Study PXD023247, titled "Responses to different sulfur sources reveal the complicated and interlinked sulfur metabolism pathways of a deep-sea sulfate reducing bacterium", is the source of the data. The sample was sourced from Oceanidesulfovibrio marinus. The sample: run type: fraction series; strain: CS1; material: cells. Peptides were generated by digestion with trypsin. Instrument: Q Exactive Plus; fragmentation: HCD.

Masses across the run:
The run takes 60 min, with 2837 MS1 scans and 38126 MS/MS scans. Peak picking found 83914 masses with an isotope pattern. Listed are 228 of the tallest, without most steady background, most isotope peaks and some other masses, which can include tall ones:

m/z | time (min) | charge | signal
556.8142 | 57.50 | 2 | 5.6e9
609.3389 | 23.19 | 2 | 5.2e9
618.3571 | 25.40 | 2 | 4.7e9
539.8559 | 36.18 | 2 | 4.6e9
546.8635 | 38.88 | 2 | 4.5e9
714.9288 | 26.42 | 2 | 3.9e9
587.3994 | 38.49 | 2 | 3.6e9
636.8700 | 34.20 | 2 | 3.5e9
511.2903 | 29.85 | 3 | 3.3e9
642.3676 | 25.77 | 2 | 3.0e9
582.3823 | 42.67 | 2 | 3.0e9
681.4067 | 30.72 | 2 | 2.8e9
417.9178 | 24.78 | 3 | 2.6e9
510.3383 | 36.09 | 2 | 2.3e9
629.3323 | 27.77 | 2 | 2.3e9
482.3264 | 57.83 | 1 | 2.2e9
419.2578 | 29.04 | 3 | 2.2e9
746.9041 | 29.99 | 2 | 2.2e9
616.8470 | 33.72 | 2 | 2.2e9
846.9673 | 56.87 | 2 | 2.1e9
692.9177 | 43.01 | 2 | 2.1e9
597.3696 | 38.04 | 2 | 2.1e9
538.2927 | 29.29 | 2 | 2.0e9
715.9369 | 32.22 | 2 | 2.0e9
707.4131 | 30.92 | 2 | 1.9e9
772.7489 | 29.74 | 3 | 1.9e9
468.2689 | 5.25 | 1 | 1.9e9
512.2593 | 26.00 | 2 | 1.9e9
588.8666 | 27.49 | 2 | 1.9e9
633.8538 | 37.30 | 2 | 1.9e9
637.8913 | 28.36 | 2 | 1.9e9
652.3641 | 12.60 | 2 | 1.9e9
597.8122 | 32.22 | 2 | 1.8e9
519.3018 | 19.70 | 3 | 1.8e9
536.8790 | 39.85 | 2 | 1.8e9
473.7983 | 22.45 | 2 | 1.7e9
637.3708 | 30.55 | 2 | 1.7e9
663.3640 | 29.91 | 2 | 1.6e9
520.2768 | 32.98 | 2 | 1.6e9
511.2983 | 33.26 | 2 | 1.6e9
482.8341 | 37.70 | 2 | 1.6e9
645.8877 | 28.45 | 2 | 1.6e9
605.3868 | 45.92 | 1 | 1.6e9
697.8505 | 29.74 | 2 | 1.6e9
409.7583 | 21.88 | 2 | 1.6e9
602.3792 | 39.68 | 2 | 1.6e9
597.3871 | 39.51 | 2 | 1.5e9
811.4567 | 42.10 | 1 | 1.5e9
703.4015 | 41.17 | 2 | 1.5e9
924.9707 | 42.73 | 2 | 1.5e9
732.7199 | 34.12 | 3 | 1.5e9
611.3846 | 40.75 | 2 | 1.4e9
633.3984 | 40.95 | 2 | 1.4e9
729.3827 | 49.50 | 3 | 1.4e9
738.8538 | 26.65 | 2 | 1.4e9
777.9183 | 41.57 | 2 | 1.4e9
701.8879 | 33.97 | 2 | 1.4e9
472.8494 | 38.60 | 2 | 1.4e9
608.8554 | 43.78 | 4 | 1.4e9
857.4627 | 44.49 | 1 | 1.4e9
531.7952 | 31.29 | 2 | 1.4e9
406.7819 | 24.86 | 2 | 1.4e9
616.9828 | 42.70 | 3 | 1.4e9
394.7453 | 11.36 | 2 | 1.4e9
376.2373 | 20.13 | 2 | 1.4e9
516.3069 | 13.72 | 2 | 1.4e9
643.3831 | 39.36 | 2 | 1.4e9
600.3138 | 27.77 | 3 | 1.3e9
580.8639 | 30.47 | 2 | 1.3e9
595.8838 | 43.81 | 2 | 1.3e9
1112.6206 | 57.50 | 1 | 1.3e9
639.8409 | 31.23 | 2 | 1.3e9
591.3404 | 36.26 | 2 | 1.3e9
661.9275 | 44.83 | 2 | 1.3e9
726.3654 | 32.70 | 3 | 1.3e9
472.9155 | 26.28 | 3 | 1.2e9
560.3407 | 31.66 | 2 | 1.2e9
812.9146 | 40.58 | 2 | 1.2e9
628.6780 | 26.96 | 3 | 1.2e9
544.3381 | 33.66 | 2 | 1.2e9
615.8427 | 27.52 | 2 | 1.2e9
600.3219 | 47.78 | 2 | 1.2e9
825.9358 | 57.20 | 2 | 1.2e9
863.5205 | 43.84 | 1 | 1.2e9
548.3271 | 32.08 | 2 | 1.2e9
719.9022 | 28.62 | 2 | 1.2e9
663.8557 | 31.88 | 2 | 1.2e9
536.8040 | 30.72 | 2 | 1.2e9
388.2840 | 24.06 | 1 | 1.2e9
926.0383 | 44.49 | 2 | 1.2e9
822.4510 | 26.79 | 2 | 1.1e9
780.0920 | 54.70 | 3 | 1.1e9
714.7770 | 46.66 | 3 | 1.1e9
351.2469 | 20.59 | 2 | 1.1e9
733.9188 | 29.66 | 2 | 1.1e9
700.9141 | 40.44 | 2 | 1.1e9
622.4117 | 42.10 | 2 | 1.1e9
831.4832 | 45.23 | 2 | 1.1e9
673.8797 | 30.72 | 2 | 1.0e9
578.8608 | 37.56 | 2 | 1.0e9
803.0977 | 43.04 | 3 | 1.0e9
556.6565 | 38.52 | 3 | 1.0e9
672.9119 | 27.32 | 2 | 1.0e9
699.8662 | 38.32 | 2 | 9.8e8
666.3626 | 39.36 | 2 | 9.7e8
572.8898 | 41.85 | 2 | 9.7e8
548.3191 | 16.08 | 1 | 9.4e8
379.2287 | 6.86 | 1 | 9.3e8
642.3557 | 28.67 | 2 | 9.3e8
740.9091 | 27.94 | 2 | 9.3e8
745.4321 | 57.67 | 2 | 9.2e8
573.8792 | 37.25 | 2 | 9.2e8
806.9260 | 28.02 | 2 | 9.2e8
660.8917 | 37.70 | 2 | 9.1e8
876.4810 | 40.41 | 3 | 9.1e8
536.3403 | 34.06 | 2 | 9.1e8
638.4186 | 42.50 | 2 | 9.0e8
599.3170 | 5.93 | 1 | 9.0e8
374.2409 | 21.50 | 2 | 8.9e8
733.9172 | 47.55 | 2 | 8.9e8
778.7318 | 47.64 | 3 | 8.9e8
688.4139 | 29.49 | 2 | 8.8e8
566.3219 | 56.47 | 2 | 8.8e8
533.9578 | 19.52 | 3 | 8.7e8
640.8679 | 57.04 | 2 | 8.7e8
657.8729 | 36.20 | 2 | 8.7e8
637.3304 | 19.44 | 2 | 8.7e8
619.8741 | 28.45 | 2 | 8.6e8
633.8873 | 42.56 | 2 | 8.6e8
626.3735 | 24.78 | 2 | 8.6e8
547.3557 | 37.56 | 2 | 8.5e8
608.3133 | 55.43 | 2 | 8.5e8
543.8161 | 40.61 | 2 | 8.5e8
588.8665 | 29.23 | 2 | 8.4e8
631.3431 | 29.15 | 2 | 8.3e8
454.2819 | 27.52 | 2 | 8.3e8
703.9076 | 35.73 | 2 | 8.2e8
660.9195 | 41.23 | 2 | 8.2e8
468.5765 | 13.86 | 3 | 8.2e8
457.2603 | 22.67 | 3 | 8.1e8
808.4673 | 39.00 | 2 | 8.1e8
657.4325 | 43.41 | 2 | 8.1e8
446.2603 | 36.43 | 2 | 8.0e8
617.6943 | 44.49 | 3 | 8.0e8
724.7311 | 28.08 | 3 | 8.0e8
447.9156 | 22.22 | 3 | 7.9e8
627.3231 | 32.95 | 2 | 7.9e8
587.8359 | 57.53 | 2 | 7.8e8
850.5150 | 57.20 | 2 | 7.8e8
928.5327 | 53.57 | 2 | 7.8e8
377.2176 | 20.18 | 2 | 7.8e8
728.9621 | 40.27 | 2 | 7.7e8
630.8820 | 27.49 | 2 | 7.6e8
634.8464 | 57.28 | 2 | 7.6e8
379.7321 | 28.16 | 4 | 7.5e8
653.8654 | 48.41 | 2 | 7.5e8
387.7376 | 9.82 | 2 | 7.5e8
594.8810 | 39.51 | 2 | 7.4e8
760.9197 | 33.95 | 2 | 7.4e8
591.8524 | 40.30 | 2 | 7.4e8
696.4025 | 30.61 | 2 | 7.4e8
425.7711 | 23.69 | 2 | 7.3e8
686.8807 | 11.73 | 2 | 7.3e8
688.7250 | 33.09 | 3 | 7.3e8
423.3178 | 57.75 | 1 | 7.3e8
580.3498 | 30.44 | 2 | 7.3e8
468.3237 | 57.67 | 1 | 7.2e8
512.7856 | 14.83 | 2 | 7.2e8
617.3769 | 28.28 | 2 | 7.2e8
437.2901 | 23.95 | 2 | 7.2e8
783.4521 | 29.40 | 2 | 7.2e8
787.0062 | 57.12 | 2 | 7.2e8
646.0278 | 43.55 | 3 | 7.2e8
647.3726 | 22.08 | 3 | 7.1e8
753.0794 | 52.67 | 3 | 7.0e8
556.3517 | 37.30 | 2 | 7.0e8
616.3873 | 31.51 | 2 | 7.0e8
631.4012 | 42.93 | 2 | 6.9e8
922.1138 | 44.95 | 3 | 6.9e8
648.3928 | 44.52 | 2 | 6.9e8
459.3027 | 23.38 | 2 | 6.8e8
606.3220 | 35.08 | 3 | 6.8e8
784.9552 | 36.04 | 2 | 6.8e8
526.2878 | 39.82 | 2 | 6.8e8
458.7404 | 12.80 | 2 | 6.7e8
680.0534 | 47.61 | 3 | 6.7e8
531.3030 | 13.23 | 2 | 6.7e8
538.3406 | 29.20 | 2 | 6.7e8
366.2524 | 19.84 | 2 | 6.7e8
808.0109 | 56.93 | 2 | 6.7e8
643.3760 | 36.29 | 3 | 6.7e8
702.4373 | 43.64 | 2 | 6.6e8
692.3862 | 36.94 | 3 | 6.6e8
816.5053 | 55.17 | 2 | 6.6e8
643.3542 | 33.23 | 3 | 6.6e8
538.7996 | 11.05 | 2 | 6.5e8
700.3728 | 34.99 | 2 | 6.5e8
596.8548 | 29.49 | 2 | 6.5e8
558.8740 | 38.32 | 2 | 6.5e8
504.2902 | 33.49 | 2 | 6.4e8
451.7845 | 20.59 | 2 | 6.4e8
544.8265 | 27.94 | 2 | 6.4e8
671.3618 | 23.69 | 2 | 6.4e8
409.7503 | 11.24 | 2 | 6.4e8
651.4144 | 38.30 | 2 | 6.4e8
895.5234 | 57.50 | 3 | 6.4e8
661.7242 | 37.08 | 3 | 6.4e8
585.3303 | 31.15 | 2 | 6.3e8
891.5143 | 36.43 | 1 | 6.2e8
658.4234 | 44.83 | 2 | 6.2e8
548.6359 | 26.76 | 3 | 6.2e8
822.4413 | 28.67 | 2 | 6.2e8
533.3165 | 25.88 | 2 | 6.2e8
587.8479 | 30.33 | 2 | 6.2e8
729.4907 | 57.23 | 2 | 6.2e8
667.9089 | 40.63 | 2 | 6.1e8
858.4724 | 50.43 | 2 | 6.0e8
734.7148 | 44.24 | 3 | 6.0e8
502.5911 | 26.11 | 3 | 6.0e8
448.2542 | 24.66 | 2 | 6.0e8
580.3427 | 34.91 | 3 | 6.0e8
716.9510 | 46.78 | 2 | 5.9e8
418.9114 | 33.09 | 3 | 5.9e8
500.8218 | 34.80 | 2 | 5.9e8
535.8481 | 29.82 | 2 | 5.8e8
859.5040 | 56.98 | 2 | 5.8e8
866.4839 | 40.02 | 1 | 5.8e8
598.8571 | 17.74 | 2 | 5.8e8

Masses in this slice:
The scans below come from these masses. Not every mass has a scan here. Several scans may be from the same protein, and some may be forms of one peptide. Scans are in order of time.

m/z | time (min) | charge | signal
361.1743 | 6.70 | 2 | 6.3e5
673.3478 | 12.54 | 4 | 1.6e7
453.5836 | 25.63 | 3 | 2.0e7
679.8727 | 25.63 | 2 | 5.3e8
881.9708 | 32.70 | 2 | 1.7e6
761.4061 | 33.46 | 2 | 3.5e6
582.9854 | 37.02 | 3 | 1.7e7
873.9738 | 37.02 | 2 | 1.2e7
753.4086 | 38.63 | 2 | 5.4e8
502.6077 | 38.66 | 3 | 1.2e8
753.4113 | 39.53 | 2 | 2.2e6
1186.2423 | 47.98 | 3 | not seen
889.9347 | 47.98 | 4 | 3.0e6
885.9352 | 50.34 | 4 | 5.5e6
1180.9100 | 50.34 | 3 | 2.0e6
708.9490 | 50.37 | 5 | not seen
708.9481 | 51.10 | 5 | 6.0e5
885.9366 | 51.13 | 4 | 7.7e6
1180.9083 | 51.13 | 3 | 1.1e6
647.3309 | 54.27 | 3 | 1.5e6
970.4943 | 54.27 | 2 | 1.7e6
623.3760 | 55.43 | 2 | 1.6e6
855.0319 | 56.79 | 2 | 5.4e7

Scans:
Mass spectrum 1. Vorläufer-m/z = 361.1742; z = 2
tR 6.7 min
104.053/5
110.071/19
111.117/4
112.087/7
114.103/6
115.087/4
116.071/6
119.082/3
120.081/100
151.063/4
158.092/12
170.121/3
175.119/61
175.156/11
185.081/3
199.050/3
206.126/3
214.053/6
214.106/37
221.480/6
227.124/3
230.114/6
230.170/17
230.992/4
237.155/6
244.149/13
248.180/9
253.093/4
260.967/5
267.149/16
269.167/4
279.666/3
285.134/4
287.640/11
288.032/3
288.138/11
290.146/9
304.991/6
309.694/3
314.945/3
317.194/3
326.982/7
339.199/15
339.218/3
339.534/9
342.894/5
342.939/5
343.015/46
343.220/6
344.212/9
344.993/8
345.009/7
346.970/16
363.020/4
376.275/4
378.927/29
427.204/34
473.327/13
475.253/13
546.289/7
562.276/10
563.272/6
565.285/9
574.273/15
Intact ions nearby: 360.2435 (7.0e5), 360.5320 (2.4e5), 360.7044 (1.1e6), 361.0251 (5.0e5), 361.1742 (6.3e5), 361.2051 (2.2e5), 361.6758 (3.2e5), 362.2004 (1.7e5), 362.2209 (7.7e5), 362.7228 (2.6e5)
Interpreted peaks: -
Call: no peptide assigned

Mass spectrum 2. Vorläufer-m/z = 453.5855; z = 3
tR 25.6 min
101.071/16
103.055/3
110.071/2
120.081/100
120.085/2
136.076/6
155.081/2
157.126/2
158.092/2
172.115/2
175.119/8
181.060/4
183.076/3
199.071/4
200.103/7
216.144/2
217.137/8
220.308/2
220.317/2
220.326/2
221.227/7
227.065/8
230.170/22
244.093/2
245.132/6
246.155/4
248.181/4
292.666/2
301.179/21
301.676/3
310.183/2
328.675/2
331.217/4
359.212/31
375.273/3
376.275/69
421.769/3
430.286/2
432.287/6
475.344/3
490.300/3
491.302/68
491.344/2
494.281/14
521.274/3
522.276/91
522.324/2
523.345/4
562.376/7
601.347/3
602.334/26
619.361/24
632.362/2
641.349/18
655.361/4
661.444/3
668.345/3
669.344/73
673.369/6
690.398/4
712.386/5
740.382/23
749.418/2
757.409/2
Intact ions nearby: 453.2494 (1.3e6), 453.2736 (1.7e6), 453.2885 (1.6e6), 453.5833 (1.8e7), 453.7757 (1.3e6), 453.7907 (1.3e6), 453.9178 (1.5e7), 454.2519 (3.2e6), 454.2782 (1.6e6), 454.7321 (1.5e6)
Interpreted peaks: 101.07 [imm Q] | 120.08 [imm F] | 136.08 [imm Y] | 200.10 [internal AQ] | 230.17 [cleaved tag] | 244.09 [internal QD] | 246.16 [y2^2+] | 301.18 [y3-H2O^2+] | 310.18 [y3^2+] | 331.22 [a1] | 359.21 [b1] | 376.28 [y1] | 491.30 [y2] | 494.28 [a2] | 522.28 [b2] | 601.35 [y3-H2O] | 602.33 [y3-NH3] | 619.36 [y3] | 641.35 [a3] | 669.34 [b3] | 673.37 [y4-NH3] | 690.40 [y4] | 712.39 [a4] | 740.38 [b4]
Call: (tmt)-EYFAQDK(tmt)
Estimated confidence: secure

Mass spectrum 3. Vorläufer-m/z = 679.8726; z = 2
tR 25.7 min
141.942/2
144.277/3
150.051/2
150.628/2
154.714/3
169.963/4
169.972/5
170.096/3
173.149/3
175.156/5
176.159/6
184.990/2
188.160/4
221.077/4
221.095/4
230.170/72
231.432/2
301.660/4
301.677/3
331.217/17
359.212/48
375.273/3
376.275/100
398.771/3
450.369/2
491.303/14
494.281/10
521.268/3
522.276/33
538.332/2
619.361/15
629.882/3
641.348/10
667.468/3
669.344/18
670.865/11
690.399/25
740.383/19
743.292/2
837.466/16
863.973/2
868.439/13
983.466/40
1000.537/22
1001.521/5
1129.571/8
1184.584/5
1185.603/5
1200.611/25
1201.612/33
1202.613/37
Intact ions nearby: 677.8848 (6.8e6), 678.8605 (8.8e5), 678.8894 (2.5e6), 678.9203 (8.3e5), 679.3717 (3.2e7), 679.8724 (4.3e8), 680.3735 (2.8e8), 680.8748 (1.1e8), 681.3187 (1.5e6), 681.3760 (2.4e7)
Same neutral mass as scan 2, in a different charge state and at about the same time. Shared peaks include that scan's b1, b2, b3, b4, y1, y2, y3 and y4.
Interpreted peaks: 230.17 [cleaved tag] | 331.22 [a1] | 359.21 [b1] | 376.28 [y1] | 491.30 [y2] | 494.28 [a2] | 522.28 [b2] | 619.36 [y3] | 641.35 [a3] | 669.34 [b3] | 670.87 [precursor-H2O^2+] | 690.40 [y4] | 740.38 [b4] | 837.47 [y5] | 868.44 [b5] | 983.47 [b6] | 1000.54 [y6]
Call: (tmt)-EYFAQDK(tmt)
Estimated confidence: secure

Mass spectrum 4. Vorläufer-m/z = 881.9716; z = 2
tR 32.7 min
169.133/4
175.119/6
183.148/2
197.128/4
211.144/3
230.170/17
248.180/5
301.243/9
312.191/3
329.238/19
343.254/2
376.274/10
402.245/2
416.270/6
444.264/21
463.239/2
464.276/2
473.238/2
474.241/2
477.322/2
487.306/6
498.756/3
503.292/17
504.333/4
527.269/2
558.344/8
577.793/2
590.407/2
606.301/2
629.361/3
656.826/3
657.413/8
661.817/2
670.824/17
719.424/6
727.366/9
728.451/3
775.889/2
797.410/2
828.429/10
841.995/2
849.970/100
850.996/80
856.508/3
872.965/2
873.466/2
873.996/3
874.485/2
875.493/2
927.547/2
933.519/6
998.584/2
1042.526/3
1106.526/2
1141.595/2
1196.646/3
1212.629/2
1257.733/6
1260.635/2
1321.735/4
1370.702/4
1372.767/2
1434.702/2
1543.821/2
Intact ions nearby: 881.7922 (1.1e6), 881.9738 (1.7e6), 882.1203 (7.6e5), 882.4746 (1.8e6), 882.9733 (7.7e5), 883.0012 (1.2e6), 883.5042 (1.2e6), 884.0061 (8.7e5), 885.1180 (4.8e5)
Interpreted peaks: 175.12 [y1] | 230.17 [cleaved tag] | 301.24 [a1] | 329.24 [b1] | 402.25 [y4] | 416.27 [b2] | 487.31 [b3] | 503.29 [y5] | 558.34 [b4] | 657.41 [b5] | 728.45 [b6] | 849.97 [precursor-CH4SO^2+] | 856.51 [b7] | 872.97 [precursor-H2O^2+] | 873.47 [precursor-H2O^2+ M+1] | 927.55 [b8] | 998.58 [b9] | 1042.53 [y11-CH4SO] | 1106.53 [y11] | 1141.60 [y12-CH4SO] | 1196.65 [b11-CH4SO] | 1212.63 [y13-CH4SO] | 1260.64 [b11] | 1370.70 [y15-CH4SO] | 1434.70 [y15]
Call: (tmt)-VSAAVAQAAM(ox)DTGVAR
Estimated confidence: secure

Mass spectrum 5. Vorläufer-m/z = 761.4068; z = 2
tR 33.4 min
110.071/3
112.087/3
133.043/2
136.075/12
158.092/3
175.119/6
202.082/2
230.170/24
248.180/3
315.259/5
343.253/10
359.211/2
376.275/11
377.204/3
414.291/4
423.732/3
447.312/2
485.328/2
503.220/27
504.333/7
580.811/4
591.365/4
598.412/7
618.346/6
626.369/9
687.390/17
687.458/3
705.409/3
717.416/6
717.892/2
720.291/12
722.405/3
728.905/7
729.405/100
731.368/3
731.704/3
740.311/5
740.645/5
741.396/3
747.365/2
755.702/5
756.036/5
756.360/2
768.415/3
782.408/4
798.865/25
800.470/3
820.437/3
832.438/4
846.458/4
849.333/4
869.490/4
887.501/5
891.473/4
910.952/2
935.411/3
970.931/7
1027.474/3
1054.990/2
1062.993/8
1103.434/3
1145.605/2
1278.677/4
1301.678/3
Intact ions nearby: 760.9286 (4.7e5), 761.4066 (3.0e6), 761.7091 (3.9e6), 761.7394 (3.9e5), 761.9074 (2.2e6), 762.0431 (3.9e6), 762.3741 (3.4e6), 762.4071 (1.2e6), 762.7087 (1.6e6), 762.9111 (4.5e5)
Interpreted peaks: 136.08 [imm Y] | 230.17 [cleaved tag] | 376.28 [y1] | 377.20 [b1] | 618.35 [b4-CH4SO] | 626.37 [y3] | 717.42 [b5-CH4SO] | 729.41 [precursor-CH4SO^2+] | 741.40 [y4] | 832.44 [b6-CH4SO] | 1145.61 [y8]
Call: (tmt)-M(ox)SAFVDSYK(tmt)
Estimated confidence: probable
Further peaks fit a co-eluting peptide: (tmt)-LATGDLSYIDREPC(cam)AC(cam)GR (3+), giving 175.12 [y1] | 414.29 [b2] | 687.39 [b5] | 720.29 [y6] | 800.47 [b6] | 849.33 [y7] | 887.50 [b7] | 1278.68 [b10]

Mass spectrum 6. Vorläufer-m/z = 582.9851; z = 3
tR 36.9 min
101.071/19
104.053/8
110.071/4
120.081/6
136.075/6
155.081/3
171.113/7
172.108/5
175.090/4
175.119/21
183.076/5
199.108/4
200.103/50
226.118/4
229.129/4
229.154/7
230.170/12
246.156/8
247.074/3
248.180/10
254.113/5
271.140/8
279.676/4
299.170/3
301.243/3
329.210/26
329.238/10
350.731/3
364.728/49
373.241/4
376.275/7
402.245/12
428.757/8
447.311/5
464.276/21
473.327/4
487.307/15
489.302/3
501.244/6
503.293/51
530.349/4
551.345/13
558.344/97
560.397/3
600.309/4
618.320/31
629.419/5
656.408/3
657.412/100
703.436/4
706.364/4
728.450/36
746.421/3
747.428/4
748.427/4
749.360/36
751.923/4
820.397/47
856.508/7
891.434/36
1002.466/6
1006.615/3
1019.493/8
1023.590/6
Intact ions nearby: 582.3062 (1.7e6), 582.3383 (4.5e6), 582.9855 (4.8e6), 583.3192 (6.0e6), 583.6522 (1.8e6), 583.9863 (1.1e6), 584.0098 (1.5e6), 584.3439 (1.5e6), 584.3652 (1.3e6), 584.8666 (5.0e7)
Against scan 4, the neutral mass is about 16.00 Da lighter. Recurring here: that scan's b3, b4, b5, b6, b7, y1, y4 and y5.
Interpreted peaks: 101.07 [imm Q] | 104.05 [imm M] | 171.11 [internal AV] | 172.11 [internal AQ-CO] | 175.12 [y1] | 200.10 [internal AQ] | 229.13 [y2-NH3] | 230.17 [cleaved tag] | 246.16 [y2] | 247.07 [internal MD] | 271.14 [internal AQA] | 299.17 [internal VAQ] | 301.24 [a1] | 329.24 [b1] | 402.25 [y4] | 487.31 [b3] | 501.24 [y10-H2O^2+] | 503.29 [y5] | 530.35 [a4] | 558.34 [b4] | 600.31 [y6-H2O] | 618.32 [y6] | 629.42 [a5] | 657.41 [b5] | 728.45 [b6] | 749.36 [y7] | 820.40 [y8] | 856.51 [b7] | 891.43 [y9] | 1002.47 [y10-NH3] | 1019.49 [y10]
Call: (tmt)-VSAAVAQAAMDTGVAR
Estimated confidence: secure

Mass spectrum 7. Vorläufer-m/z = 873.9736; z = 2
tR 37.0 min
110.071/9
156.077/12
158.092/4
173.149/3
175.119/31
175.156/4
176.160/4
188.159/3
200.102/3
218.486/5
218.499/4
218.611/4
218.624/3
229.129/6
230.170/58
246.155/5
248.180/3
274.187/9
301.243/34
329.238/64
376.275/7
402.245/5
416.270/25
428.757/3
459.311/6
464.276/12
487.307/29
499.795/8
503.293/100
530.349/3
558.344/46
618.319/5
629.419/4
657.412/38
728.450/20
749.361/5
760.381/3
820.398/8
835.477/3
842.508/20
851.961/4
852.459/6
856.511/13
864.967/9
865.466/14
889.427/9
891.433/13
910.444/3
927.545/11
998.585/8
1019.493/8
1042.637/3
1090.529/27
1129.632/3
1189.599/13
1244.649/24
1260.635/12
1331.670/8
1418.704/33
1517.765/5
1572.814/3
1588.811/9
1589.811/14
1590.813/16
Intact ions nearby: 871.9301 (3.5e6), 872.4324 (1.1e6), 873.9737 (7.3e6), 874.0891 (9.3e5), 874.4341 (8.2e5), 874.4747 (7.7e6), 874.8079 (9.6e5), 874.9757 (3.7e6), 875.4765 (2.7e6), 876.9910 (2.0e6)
The same neutral mass as scan 6, in a different charge state and at about the same time. Shared peaks include scan 6's y2, y4, y5, y6, y7, y8, y9 and y10.
Interpreted peaks: 158.09 [y1-NH3] | 175.12 [y1] | 200.10 [internal AQ] | 229.13 [y2-NH3] | 230.17 [cleaved tag] | 246.16 [y2] | 301.24 [a1] | 329.24 [b1] | 402.25 [y4] | 416.27 [b2] | 459.31 [a3] | 487.31 [b3] | 503.29 [y5] | 530.35 [a4] | 558.34 [b4] | 618.32 [y6] | 629.42 [a5] | 657.41 [b5] | 728.45 [b6] | 749.36 [y7] | 820.40 [y8] | 856.51 [b7] | 864.97 [precursor-H2O^2+] | 865.47 [precursor-H2O^2+ M+1] | 891.43 [y9] | 927.55 [b8] | 998.59 [b9] | 1019.49 [y10] | 1090.53 [y11] | 1129.63 [b10] | 1189.60 [y12] | 1244.65 [b11] | 1260.64 [y13] | 1331.67 [y14] | 1418.70 [y15] | 1572.81 [b15]
Call: (tmt)-VSAAVAQAAMDTGVAR
Estimated confidence: secure

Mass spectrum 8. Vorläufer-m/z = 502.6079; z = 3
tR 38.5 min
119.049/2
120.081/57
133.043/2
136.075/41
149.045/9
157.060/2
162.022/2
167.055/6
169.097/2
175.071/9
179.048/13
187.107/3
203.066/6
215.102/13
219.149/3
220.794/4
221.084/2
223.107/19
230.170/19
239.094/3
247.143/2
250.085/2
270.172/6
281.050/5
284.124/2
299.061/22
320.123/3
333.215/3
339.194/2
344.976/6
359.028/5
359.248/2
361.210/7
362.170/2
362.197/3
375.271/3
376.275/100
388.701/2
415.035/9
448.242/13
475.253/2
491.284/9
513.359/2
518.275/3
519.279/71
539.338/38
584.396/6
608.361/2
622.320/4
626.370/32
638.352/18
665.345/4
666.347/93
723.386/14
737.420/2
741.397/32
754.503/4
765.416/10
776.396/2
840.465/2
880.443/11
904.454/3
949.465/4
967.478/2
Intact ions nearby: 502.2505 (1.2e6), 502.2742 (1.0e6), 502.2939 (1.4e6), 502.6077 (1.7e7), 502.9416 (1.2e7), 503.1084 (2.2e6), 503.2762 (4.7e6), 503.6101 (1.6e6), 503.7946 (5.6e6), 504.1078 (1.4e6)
Relative to scan 5, the neutral mass is about 16.00 Da lighter. The peaks in common include that scan's y1, y3 and y4. Shifted by that mass: scan 5's b1 to 361.21.
Interpreted peaks: 120.08 [imm F] | 136.08 [imm Y] | 175.07 [internal DS-CO] | 187.11 [internal VD-CO] | 203.07 [internal DS] | 215.10 [internal VD] | 219.15 [internal FV-CO] | 230.17 [cleaved tag] | 247.14 [internal FV] | 270.17 [y2^2+] | 333.22 [a1] | 359.25 [y1-NH3] | 361.21 [b1] | 362.17 [internal FVD] | 362.20 [y4-H2O^2+] | 376.28 [y1] | 448.24 [b2] | 491.28 [a3] | 519.28 [b3] | 539.34 [y2] | 608.36 [y3-H2O] | 626.37 [y3] | 638.35 [a4] | 666.35 [b4] | 723.39 [y4-H2O] | 737.42 [a5] | 741.40 [y4] | 765.42 [b5] | 840.47 [y5] | 880.44 [b6] | 949.47 [b7-H2O] | 967.48 [b7]
Call: (tmt)-MSAFVDSYK(tmt)
Estimated confidence: secure

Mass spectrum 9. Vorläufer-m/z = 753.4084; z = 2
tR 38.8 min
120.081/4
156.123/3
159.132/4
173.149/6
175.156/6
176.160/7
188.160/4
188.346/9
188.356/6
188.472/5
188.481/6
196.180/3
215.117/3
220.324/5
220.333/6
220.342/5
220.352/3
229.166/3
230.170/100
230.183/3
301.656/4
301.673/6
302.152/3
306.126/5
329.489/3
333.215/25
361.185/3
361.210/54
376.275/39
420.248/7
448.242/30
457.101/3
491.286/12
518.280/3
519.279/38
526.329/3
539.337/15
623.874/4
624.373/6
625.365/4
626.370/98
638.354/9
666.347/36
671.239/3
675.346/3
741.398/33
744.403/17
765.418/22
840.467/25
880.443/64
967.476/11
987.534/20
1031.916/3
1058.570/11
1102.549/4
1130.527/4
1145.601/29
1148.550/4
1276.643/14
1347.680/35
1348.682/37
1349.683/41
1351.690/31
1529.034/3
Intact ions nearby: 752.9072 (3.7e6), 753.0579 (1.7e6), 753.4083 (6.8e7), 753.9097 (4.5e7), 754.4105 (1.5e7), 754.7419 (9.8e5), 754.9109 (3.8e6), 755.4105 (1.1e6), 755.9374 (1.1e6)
The same neutral mass as scan 8, in a different charge state and at about the same time. The peaks in common include scan 8's b5, b6, b7, y1, y2, y3, y4 and y5.
Interpreted peaks: 120.08 [imm F] | 230.17 [cleaved tag] | 333.22 [a1] | 361.21 [b1] | 376.28 [y1] | 420.25 [a2] | 448.24 [b2] | 491.29 [a3] | 519.28 [b3] | 539.34 [y2] | 626.37 [y3] | 638.35 [a4] | 666.35 [b4] | 741.40 [y4] | 744.40 [precursor-H2O^2+] | 765.42 [b5] | 840.47 [y5] | 880.44 [b6] | 967.48 [b7] | 987.53 [y6] | 1058.57 [y7] | 1145.60 [y8]
Call: (tmt)-MSAFVDSYK(tmt)
Estimated confidence: secure

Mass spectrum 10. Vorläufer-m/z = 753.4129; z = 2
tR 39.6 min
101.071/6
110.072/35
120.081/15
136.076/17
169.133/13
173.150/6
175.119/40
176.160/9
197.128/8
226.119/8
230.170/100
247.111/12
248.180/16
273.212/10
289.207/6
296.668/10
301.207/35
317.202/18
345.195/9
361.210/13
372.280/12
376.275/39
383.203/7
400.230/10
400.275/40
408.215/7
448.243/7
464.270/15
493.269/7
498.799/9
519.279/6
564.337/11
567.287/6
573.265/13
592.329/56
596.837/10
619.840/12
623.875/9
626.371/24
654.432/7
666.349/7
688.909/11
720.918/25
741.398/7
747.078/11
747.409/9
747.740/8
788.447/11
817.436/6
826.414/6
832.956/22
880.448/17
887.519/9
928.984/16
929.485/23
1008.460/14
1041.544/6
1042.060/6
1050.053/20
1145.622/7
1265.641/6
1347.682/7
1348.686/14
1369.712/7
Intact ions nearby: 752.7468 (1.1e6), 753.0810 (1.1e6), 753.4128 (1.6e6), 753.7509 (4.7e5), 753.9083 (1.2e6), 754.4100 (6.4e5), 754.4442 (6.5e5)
Same precursor as scan 9. Recurring here: scan 9's b1, b2, b3, b4, b6, y1, y3 and y4.
Interpreted peaks: 120.08 [imm F] | 136.08 [imm Y] | 230.17 [cleaved tag] | 361.21 [b1] | 376.28 [y1] | 448.24 [b2] | 519.28 [b3] | 626.37 [y3] | 666.35 [b4] | 741.40 [y4] | 747.41 [b5-H2O] | 880.45 [b6] | 1041.54 [y7-NH3]
Call: (tmt)-MSAFVDSYK(tmt)
Estimated confidence: probable

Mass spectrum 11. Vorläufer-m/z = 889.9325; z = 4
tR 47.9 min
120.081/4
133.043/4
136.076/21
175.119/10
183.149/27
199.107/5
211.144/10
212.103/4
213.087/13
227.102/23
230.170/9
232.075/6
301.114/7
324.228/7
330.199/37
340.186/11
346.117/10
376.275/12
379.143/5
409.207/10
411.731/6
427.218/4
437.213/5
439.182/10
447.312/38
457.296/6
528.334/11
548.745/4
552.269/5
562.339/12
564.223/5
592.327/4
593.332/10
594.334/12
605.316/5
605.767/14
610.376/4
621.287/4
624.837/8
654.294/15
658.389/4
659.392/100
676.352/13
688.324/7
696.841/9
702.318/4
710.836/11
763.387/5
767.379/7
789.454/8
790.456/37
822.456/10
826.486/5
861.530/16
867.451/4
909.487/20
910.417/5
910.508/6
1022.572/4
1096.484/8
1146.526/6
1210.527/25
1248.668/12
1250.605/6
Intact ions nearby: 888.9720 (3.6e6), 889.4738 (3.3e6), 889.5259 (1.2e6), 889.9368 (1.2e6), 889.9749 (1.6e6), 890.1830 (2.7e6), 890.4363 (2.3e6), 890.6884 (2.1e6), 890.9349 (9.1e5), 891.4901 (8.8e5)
Interpreted peaks: 120.08 [imm F] | 133.04 [imm C(cam)] | 136.08 [imm Y] | 183.15 [internal PI-CO] | 199.11 [internal PE-CO] | 211.14 [internal PI] | 212.10 [internal NP] | 213.09 [internal PD] | 227.10 [internal PE] | 230.17 [cleaved tag] | 232.08 [internal AC(cam)] | 301.11 [internal GEN] | 324.23 [internal PII] | 330.20 [y4^2+] | 340.19 [internal PEI] | 346.12 [internal C(cam)AN] | 376.28 [y1] | 379.14 [internal FAC(cam)] | 411.73 [y5^2+] | 427.22 [internal PEIS] | 439.18 [internal PDPE] | 447.31 [y2] | 552.27 [internal PDPEI] | 562.34 [y3] | 605.32 [b3] | 624.84 [y9^2+] | 659.39 [y4] | 676.35 [b4] | 763.39 [b5] | 822.46 [y5] | 909.49 [y6] | 910.42 [b6] | 1022.57 [y7] | 1096.48 [b8] | 1146.53 [b9-CH4SO] | 1210.53 [b9] | 1248.67 [y9]
Call: (tmt)-EM(ox)VASM(ox)GENPIIFAC(cam)ANPDPEISYPDAK(tmt)
Estimated confidence: secure

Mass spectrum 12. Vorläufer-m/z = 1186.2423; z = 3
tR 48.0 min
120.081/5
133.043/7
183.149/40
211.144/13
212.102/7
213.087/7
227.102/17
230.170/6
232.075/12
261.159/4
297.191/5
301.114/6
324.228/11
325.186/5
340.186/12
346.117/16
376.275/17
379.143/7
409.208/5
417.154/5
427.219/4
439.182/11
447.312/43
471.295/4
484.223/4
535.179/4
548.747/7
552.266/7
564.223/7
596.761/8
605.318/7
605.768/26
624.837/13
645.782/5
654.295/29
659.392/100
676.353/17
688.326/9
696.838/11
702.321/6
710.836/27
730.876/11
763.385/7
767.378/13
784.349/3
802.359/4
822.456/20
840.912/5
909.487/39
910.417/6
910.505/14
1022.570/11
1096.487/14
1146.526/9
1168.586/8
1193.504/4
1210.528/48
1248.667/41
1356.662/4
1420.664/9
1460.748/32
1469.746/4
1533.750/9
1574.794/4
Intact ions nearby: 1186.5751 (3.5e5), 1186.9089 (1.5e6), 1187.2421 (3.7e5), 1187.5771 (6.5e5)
Same neutral mass as scan 11, at another charge and at about the same time. Recurring here: that scan's y1, y2, y4, y5, y6, y7, y9 and y9^2+.
Interpreted peaks: 120.08 [imm F] | 133.04 [imm C(cam)] | 183.15 [internal PI-CO] | 211.14 [internal PI] | 212.10 [internal NP] | 213.09 [internal PD] | 227.10 [internal PE] | 230.17 [cleaved tag] | 232.08 [internal AC(cam)] | 261.16 [internal IF] | 301.11 [internal GEN] | 324.23 [internal PII] | 325.19 [internal NPI] | 340.19 [internal PEI] | 346.12 [internal C(cam)AN] | 376.28 [y1] | 379.14 [internal FAC(cam)] | 417.15 [internal AC(cam)AN] | 427.22 [internal PEIS] | 439.18 [internal PDPE] | 447.31 [y2] | 471.30 [internal PIIF] | 552.27 [internal PDPEI] | 605.32 [b3] | 624.84 [y9^2+] | 659.39 [y4] | 676.35 [b4] | 730.88 [y11^2+] | 763.39 [b5] | 822.46 [y5] | 909.49 [y6] | 910.42 [b6] | 1022.57 [y7] | 1096.49 [b8] | 1146.53 [b9-CH4SO] | 1193.50 [b9-NH3] | 1210.53 [b9] | 1248.67 [y9] | 1356.66 [b11-CH4SO] | 1420.66 [b11] | 1460.75 [y11] | 1469.75 [b12-CH4SO] | 1533.75 [b12] | 1574.79 [y12]
Call: (tmt)-EM(ox)VASM(ox)GENPIIFAC(cam)ANPDPEISYPDAK(tmt)
Estimated confidence: secure

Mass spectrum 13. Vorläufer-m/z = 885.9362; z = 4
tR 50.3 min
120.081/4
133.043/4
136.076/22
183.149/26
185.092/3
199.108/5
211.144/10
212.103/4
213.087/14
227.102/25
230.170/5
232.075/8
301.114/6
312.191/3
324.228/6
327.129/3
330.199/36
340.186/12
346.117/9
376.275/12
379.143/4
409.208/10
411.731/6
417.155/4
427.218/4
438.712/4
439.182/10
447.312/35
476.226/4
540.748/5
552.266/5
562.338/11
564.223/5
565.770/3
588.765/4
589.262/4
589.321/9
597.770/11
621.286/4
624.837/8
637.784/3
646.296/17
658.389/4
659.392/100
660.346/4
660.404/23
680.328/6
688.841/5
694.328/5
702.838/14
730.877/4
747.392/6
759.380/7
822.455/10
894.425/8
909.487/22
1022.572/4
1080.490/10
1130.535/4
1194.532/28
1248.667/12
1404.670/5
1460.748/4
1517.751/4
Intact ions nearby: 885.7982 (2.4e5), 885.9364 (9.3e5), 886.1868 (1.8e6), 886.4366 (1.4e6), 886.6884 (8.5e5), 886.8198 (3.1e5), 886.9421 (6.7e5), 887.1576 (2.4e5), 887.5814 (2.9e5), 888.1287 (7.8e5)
Against scan 11, the neutral mass is about 15.99 Da lighter. The peaks in common include that scan's y4, y4^2+, y5, y5^2+, y6, y7, y9 and y9^2+. Moved by the same mass: that scan's b3 to 589.32, b5 to 747.39, b6 to 894.43, b8 to 1080.49, b9 to 1194.53.
Interpreted peaks: 120.08 [imm F] | 133.04 [imm C(cam)] | 136.08 [imm Y] | 183.15 [internal PI-CO] | 185.09 [internal PD-CO] | 199.11 [internal PE-CO] | 211.14 [internal PI] | 212.10 [internal NP] | 213.09 [internal PD] | 227.10 [internal PE] | 230.17 [cleaved tag] | 232.08 [internal AC(cam)] | 301.11 [internal GEN] | 324.23 [internal PII] | 327.13 [internal NPD] | 330.20 [y4^2+] | 340.19 [internal PEI] | 346.12 [internal C(cam)AN] | 376.28 [y1] | 379.14 [internal FAC(cam)] | 411.73 [y5^2+] | 417.16 [internal AC(cam)AN] | 427.22 [internal PEIS] | 439.18 [internal PDPE] | 447.31 [y2] | 552.27 [internal PDPEI] | 562.34 [y3] | 589.32 [b3] | 624.84 [y9^2+] | 659.39 [y4] | 730.88 [y11^2+] | 747.39 [b5] | 822.46 [y5] | 894.43 [b6] | 909.49 [y6] | 1022.57 [y7] | 1080.49 [b8] | 1130.54 [b9-CH4SO] | 1194.53 [b9] | 1248.67 [y9] | 1404.67 [b11] | 1460.75 [y11] | 1517.75 [b12]
Call: (tmt)-EMVASM(ox)GENPIIFAC(cam)ANPDPEISYPDAK(tmt)
Estimated confidence: secure

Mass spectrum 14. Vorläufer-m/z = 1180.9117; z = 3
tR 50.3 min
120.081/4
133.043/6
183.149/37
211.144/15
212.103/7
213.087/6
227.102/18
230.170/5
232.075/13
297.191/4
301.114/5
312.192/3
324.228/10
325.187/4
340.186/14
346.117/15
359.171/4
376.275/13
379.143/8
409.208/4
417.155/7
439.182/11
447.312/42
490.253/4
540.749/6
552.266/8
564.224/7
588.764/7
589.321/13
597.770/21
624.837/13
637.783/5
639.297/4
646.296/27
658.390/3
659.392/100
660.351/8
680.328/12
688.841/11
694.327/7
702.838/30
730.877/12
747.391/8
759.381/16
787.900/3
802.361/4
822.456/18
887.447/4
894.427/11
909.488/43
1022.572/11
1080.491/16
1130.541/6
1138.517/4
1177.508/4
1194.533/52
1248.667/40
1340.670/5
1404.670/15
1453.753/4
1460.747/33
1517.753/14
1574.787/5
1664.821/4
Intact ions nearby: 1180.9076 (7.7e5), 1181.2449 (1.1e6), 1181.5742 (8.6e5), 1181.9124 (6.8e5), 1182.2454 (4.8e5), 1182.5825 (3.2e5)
Same neutral mass as scan 13, at another charge and at about the same time. The peaks in common include scan 13's y4, y5, y6, y7, y9, y9^2+, y11 and y11^2+.
Interpreted peaks: 120.08 [imm F] | 133.04 [imm C(cam)] | 183.15 [internal PI-CO] | 211.14 [internal PI] | 212.10 [internal NP] | 213.09 [internal PD] | 227.10 [internal PE] | 230.17 [cleaved tag] | 232.08 [internal AC(cam)] | 301.11 [internal GEN] | 324.23 [internal PII] | 325.19 [internal NPI] | 340.19 [internal PEI] | 346.12 [internal C(cam)AN] | 376.28 [y1] | 379.14 [internal FAC(cam)] | 417.16 [internal AC(cam)AN] | 439.18 [internal PDPE] | 447.31 [y2] | 490.25 [b2] | 552.27 [internal PDPEI] | 589.32 [b3] | 624.84 [y9^2+] | 639.30 [internal PDPEIS] | 659.39 [y4] | 730.88 [y11^2+] | 747.39 [b5] | 787.90 [y12^2+] | 822.46 [y5] | 887.45 [b7-CH4SO] | 894.43 [b6] | 909.49 [y6] | 1022.57 [y7] | 1080.49 [b8] | 1130.54 [b9-CH4SO] | 1177.51 [b9-NH3] | 1194.53 [b9] | 1248.67 [y9] | 1340.67 [b11-CH4SO] | 1404.67 [b11] | 1453.75 [b12-CH4SO] | 1460.75 [y11] | 1517.75 [b12] | 1574.79 [y12] | 1664.82 [b13]
Call: (tmt)-EMVASM(ox)GENPIIFAC(cam)ANPDPEISYPDAK(tmt)
Estimated confidence: secure

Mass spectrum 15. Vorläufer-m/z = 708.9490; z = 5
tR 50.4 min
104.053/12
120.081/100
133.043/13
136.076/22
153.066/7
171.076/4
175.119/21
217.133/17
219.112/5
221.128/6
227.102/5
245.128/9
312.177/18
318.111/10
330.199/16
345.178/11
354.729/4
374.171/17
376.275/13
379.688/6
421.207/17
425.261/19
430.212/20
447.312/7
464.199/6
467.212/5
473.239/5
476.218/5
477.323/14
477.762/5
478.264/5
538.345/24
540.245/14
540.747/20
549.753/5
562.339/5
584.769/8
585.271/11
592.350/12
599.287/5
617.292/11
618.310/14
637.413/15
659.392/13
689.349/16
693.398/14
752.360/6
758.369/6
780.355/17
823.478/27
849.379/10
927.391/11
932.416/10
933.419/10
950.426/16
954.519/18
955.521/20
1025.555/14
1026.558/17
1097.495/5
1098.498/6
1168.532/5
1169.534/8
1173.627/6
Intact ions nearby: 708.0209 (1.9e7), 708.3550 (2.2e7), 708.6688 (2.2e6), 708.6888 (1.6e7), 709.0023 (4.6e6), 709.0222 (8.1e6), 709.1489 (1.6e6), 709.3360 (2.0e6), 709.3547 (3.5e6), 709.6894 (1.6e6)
Interpreted peaks: 104.05 [imm M] | 120.08 [imm F] | 133.04 [imm C(cam)] | 136.08 [imm Y] | 330.20 [y4^2+] | 376.28 [y1] | 447.31 [y2] | 562.34 [y3] | 659.39 [y4]
Call: (tmt)-EMVASM(ox)GENPIIFAC(cam)ANPDPEISYPDAK(tmt)
Estimated confidence: outside chance
Close rivals: (tmt)-EM(ox)VASMGENPIIFAC(cam)ANPDPEISYPDAK(tmt) [outside chance]
Further peaks fit a co-eluting peptide: (tmt)-LC(cam)DAC(cam)TFAMDAVLLHR (3+), giving 175.12 [y1] | 312.18 [y2] | 425.26 [y3] | 538.35 [y4] | 618.31 [b3] | 637.41 [y5] | 689.35 [b4] | 823.48 [y7] | 849.38 [b5] | 950.43 [b6] | 954.52 [y8] | 1025.56 [y9] | 1097.50 [b7] | 1168.53 [b8]

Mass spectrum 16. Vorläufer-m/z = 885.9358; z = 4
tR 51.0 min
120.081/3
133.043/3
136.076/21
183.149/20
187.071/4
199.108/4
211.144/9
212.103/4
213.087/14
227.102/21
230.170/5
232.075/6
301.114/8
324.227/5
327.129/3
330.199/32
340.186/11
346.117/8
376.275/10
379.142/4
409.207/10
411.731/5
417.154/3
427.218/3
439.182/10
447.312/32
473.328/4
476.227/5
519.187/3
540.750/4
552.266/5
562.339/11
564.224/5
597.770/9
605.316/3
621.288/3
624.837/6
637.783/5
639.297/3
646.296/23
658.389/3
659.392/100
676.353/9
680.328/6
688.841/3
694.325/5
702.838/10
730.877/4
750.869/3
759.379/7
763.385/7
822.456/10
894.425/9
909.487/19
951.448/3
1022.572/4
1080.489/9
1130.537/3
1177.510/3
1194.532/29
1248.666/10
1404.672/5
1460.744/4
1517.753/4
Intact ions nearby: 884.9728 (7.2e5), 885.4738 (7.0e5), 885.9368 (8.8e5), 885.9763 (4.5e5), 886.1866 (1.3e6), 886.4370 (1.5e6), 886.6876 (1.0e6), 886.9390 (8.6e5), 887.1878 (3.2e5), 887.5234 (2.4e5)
Same neutral mass as scan 14, in a different charge state. A modification may sit on another residue here, which would move the fragments between the two sites. The peaks in common include that scan's y4, y5, y6, y7, y9, y9^2+, y11 and y11^2+.
Interpreted peaks: 120.08 [imm F] | 133.04 [imm C(cam)] | 136.08 [imm Y] | 183.15 [internal PI-CO] | 187.07 [internal GE] | 199.11 [internal PE-CO] | 211.14 [internal PI] | 212.10 [internal NP] | 213.09 [internal PD] | 227.10 [internal PE] | 230.17 [cleaved tag] | 232.08 [internal AC(cam)] | 301.11 [internal GEN] | 324.23 [internal PII] | 327.13 [internal NPD] | 330.20 [y4^2+] | 340.19 [internal PEI] | 346.12 [internal C(cam)AN] | 376.28 [y1] | 379.14 [internal FAC(cam)] | 411.73 [y5^2+] | 417.15 [internal AC(cam)AN] | 427.22 [internal PEIS] | 439.18 [internal PDPE] | 447.31 [y2] | 552.27 [internal PDPEI] | 562.34 [y3] | 605.32 [b3] | 624.84 [y9^2+] | 639.30 [internal PDPEIS] | 659.39 [y4] | 676.35 [b4] | 730.88 [y11^2+] | 763.39 [b5] | 822.46 [y5] | 894.43 [b6] | 909.49 [y6] | 951.45 [b7] | 1022.57 [y7] | 1080.49 [b8] | 1130.54 [b9-CH4SO] | 1177.51 [b9-NH3] | 1194.53 [b9] | 1248.67 [y9] | 1404.67 [b11] | 1460.74 [y11] | 1517.75 [b12]
Call: (tmt)-EM(ox)VASMGENPIIFAC(cam)ANPDPEISYPDAK(tmt)
Estimated confidence: secure

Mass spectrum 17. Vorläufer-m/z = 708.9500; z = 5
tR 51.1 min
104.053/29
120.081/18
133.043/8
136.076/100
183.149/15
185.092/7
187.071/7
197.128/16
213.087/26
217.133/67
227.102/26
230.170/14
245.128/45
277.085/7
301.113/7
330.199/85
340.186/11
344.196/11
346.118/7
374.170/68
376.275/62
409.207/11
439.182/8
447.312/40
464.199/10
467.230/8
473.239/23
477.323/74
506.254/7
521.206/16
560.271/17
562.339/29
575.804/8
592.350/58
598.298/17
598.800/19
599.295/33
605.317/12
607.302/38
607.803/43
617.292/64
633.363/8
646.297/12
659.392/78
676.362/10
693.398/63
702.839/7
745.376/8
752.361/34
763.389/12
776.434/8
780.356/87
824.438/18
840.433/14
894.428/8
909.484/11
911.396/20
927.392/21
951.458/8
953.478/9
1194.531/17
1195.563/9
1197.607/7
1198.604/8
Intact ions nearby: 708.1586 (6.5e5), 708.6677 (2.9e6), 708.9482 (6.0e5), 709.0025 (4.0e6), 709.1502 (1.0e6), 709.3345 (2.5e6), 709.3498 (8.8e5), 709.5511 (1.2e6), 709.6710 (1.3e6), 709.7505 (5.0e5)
The same neutral mass as scan 14, in a different charge state. A modification may sit on another residue here, which would move the fragments between the two sites. The peaks in common include scan 14's b6, b9, y1, y2, y4 and y6.
Interpreted peaks: 104.05 [imm M] | 120.08 [imm F] | 133.04 [imm C(cam)] | 136.08 [imm Y] | 230.17 [cleaved tag] | 301.11 [internal GEN] | 330.20 [y4^2+] | 340.19 [internal PEI] | 346.12 [internal C(cam)AN] | 376.28 [y1] | 439.18 [internal PDPE] | 447.31 [y2] | 562.34 [y3] | 605.32 [b3] | 659.39 [y4] | 745.38 [b5-H2O] | 763.39 [b5] | 894.43 [b6] | 909.48 [y6] | 1194.53 [b9]
Call: (tmt)-EM(ox)VASMGENPIIFAC(cam)ANPDPEISYPDAK(tmt)
Estimated confidence: probable

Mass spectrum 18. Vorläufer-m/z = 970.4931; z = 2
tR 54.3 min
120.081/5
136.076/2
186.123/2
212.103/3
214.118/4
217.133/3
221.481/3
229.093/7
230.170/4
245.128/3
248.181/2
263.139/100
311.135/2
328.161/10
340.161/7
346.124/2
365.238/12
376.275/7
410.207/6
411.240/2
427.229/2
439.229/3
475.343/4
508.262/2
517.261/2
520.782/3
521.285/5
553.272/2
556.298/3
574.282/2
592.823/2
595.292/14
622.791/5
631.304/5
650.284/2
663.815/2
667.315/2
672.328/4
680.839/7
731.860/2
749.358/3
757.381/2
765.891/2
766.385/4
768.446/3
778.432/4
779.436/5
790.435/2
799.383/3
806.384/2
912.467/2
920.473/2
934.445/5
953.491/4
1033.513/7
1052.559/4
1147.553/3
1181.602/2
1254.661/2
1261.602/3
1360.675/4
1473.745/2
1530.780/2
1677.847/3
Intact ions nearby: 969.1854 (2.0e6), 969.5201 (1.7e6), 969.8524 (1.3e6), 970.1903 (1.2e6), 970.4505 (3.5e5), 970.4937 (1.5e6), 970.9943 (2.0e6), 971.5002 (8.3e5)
Interpreted peaks: 120.08 [imm F] | 136.08 [imm Y] | 186.12 [internal VN-CO] | 212.10 [internal PN] | 214.12 [internal VN] | 229.09 [internal NN] | 230.17 [cleaved tag] | 245.13 [y2-H2O] | 263.14 [y2] | 328.16 [internal VNN] | 340.16 [internal PNQ] | 410.21 [y3] | 427.23 [internal VNNV] | 439.23 [internal PNQV] | 553.27 [internal PNQVN] | 595.29 [b3] | 667.32 [internal PNQVNN] | 806.38 [b5] | 934.45 [b6] | 1033.51 [b7] | 1147.55 [b8] | 1261.60 [b9] | 1360.68 [b10] | 1473.75 [b11] | 1530.78 [b12] | 1677.85 [b13]
Call: (tmt)-SDYPNQVNNVLGFPF
Estimated confidence: secure

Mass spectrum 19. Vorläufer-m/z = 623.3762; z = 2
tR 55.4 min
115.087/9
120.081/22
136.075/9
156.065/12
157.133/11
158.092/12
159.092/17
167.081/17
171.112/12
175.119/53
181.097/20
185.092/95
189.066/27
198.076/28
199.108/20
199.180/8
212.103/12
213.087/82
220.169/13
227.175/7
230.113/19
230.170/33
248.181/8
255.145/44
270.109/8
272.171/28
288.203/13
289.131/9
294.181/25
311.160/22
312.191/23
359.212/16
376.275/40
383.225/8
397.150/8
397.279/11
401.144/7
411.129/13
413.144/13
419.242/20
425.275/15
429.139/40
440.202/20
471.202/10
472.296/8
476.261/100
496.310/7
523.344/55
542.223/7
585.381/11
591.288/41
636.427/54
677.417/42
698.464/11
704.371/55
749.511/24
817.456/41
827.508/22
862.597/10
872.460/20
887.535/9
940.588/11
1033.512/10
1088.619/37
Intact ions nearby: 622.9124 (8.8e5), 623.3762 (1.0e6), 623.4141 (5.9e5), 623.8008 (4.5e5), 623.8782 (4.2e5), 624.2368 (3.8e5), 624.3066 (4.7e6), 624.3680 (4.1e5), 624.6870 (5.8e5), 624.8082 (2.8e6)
Interpreted peaks: 158.09 [y1-NH3] | 175.12 [y1] | 230.17 [cleaved tag] | 289.13 [y2-NH3] | 359.21 [b1] | 419.24 [y3] | 472.30 [b2] | 585.38 [b3] | 698.46 [b4] | 827.51 [b5] | 887.54 [y7] | 940.59 [b6]
Call: (tmt)-ELLLELMR
Estimated confidence: probable

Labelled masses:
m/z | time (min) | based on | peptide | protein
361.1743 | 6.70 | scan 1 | unlabelled | -
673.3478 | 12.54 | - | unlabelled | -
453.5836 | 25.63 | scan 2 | (tmt)-EYFAQDK(tmt) | Malate dehydrogenase (A0ABX6NIA6)
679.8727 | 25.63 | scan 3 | (tmt)-EYFAQDK(tmt) | Malate dehydrogenase (A0ABX6NIA6)
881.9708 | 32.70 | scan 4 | (tmt)-VSAAVAQAAM(ox)DTGVAR | Malate dehydrogenase (A0ABX6NIA6)
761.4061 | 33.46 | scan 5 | (tmt)-M(ox)SAFVDSYK(tmt) | Malate dehydrogenase (A0ABX6NIA6)
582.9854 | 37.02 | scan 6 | (tmt)-VSAAVAQAAMDTGVAR | Malate dehydrogenase (A0ABX6NIA6)
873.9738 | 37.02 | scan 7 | (tmt)-VSAAVAQAAMDTGVAR | Malate dehydrogenase (A0ABX6NIA6)
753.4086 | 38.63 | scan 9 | (tmt)-MSAFVDSYK(tmt) | Malate dehydrogenase (A0ABX6NIA6)
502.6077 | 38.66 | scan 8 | (tmt)-MSAFVDSYK(tmt) | Malate dehydrogenase (A0ABX6NIA6)
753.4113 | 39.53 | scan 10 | (tmt)-MSAFVDSYK(tmt) | Malate dehydrogenase (A0ABX6NIA6)
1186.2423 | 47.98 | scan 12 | (tmt)-EM(ox)VASM(ox)GENPIIFAC(cam)ANPDPEISYPDAK(tmt) | Malate dehydrogenase (A0ABX6NIA6)
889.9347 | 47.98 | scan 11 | (tmt)-EM(ox)VASM(ox)GENPIIFAC(cam)ANPDPEISYPDAK(tmt) | Malate dehydrogenase (A0ABX6NIA6)
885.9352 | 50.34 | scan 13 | (tmt)-EMVASM(ox)GENPIIFAC(cam)ANPDPEISYPDAK(tmt) | Malate dehydrogenase (A0ABX6NIA6)
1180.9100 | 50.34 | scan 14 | (tmt)-EMVASM(ox)GENPIIFAC(cam)ANPDPEISYPDAK(tmt) | Malate dehydrogenase (A0ABX6NIA6)
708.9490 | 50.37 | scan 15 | (tmt)-EMVASM(ox)GENPIIFAC(cam)ANPDPEISYPDAK(tmt) (only a guess) | Malate dehydrogenase (A0ABX6NIA6), if the peptide is right
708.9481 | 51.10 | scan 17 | (tmt)-EM(ox)VASMGENPIIFAC(cam)ANPDPEISYPDAK(tmt) | Malate dehydrogenase (A0ABX6NIA6)
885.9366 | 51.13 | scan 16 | (tmt)-EM(ox)VASMGENPIIFAC(cam)ANPDPEISYPDAK(tmt) | Malate dehydrogenase (A0ABX6NIA6)
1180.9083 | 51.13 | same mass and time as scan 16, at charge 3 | (tmt)-EM(ox)VASMGENPIIFAC(cam)ANPDPEISYPDAK(tmt) | Malate dehydrogenase (A0ABX6NIA6)
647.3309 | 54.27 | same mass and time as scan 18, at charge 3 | (tmt)-SDYPNQVNNVLGFPF | Malate dehydrogenase (A0ABX6NIA6)
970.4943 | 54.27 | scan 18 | (tmt)-SDYPNQVNNVLGFPF | Malate dehydrogenase (A0ABX6NIA6)
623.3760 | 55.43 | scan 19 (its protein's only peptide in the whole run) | (tmt)-ELLLELMR | histidine kinase (A0A6P1ZBL6) (rests on one peptide)
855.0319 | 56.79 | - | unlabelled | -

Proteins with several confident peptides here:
- Scans 2, 3, 4, 5, 6, 7, 8, 9, 10, 11, 12, 13, 14, 16, 17 and 18: 5 peptides of Malate dehydrogenase (E8L03_13895, A0ABX6NIA6). These scans cover residues 237-243, 270-297, 310-324, 390-405 and 429-437 of its 440 residues. Scan 15 may belong here too.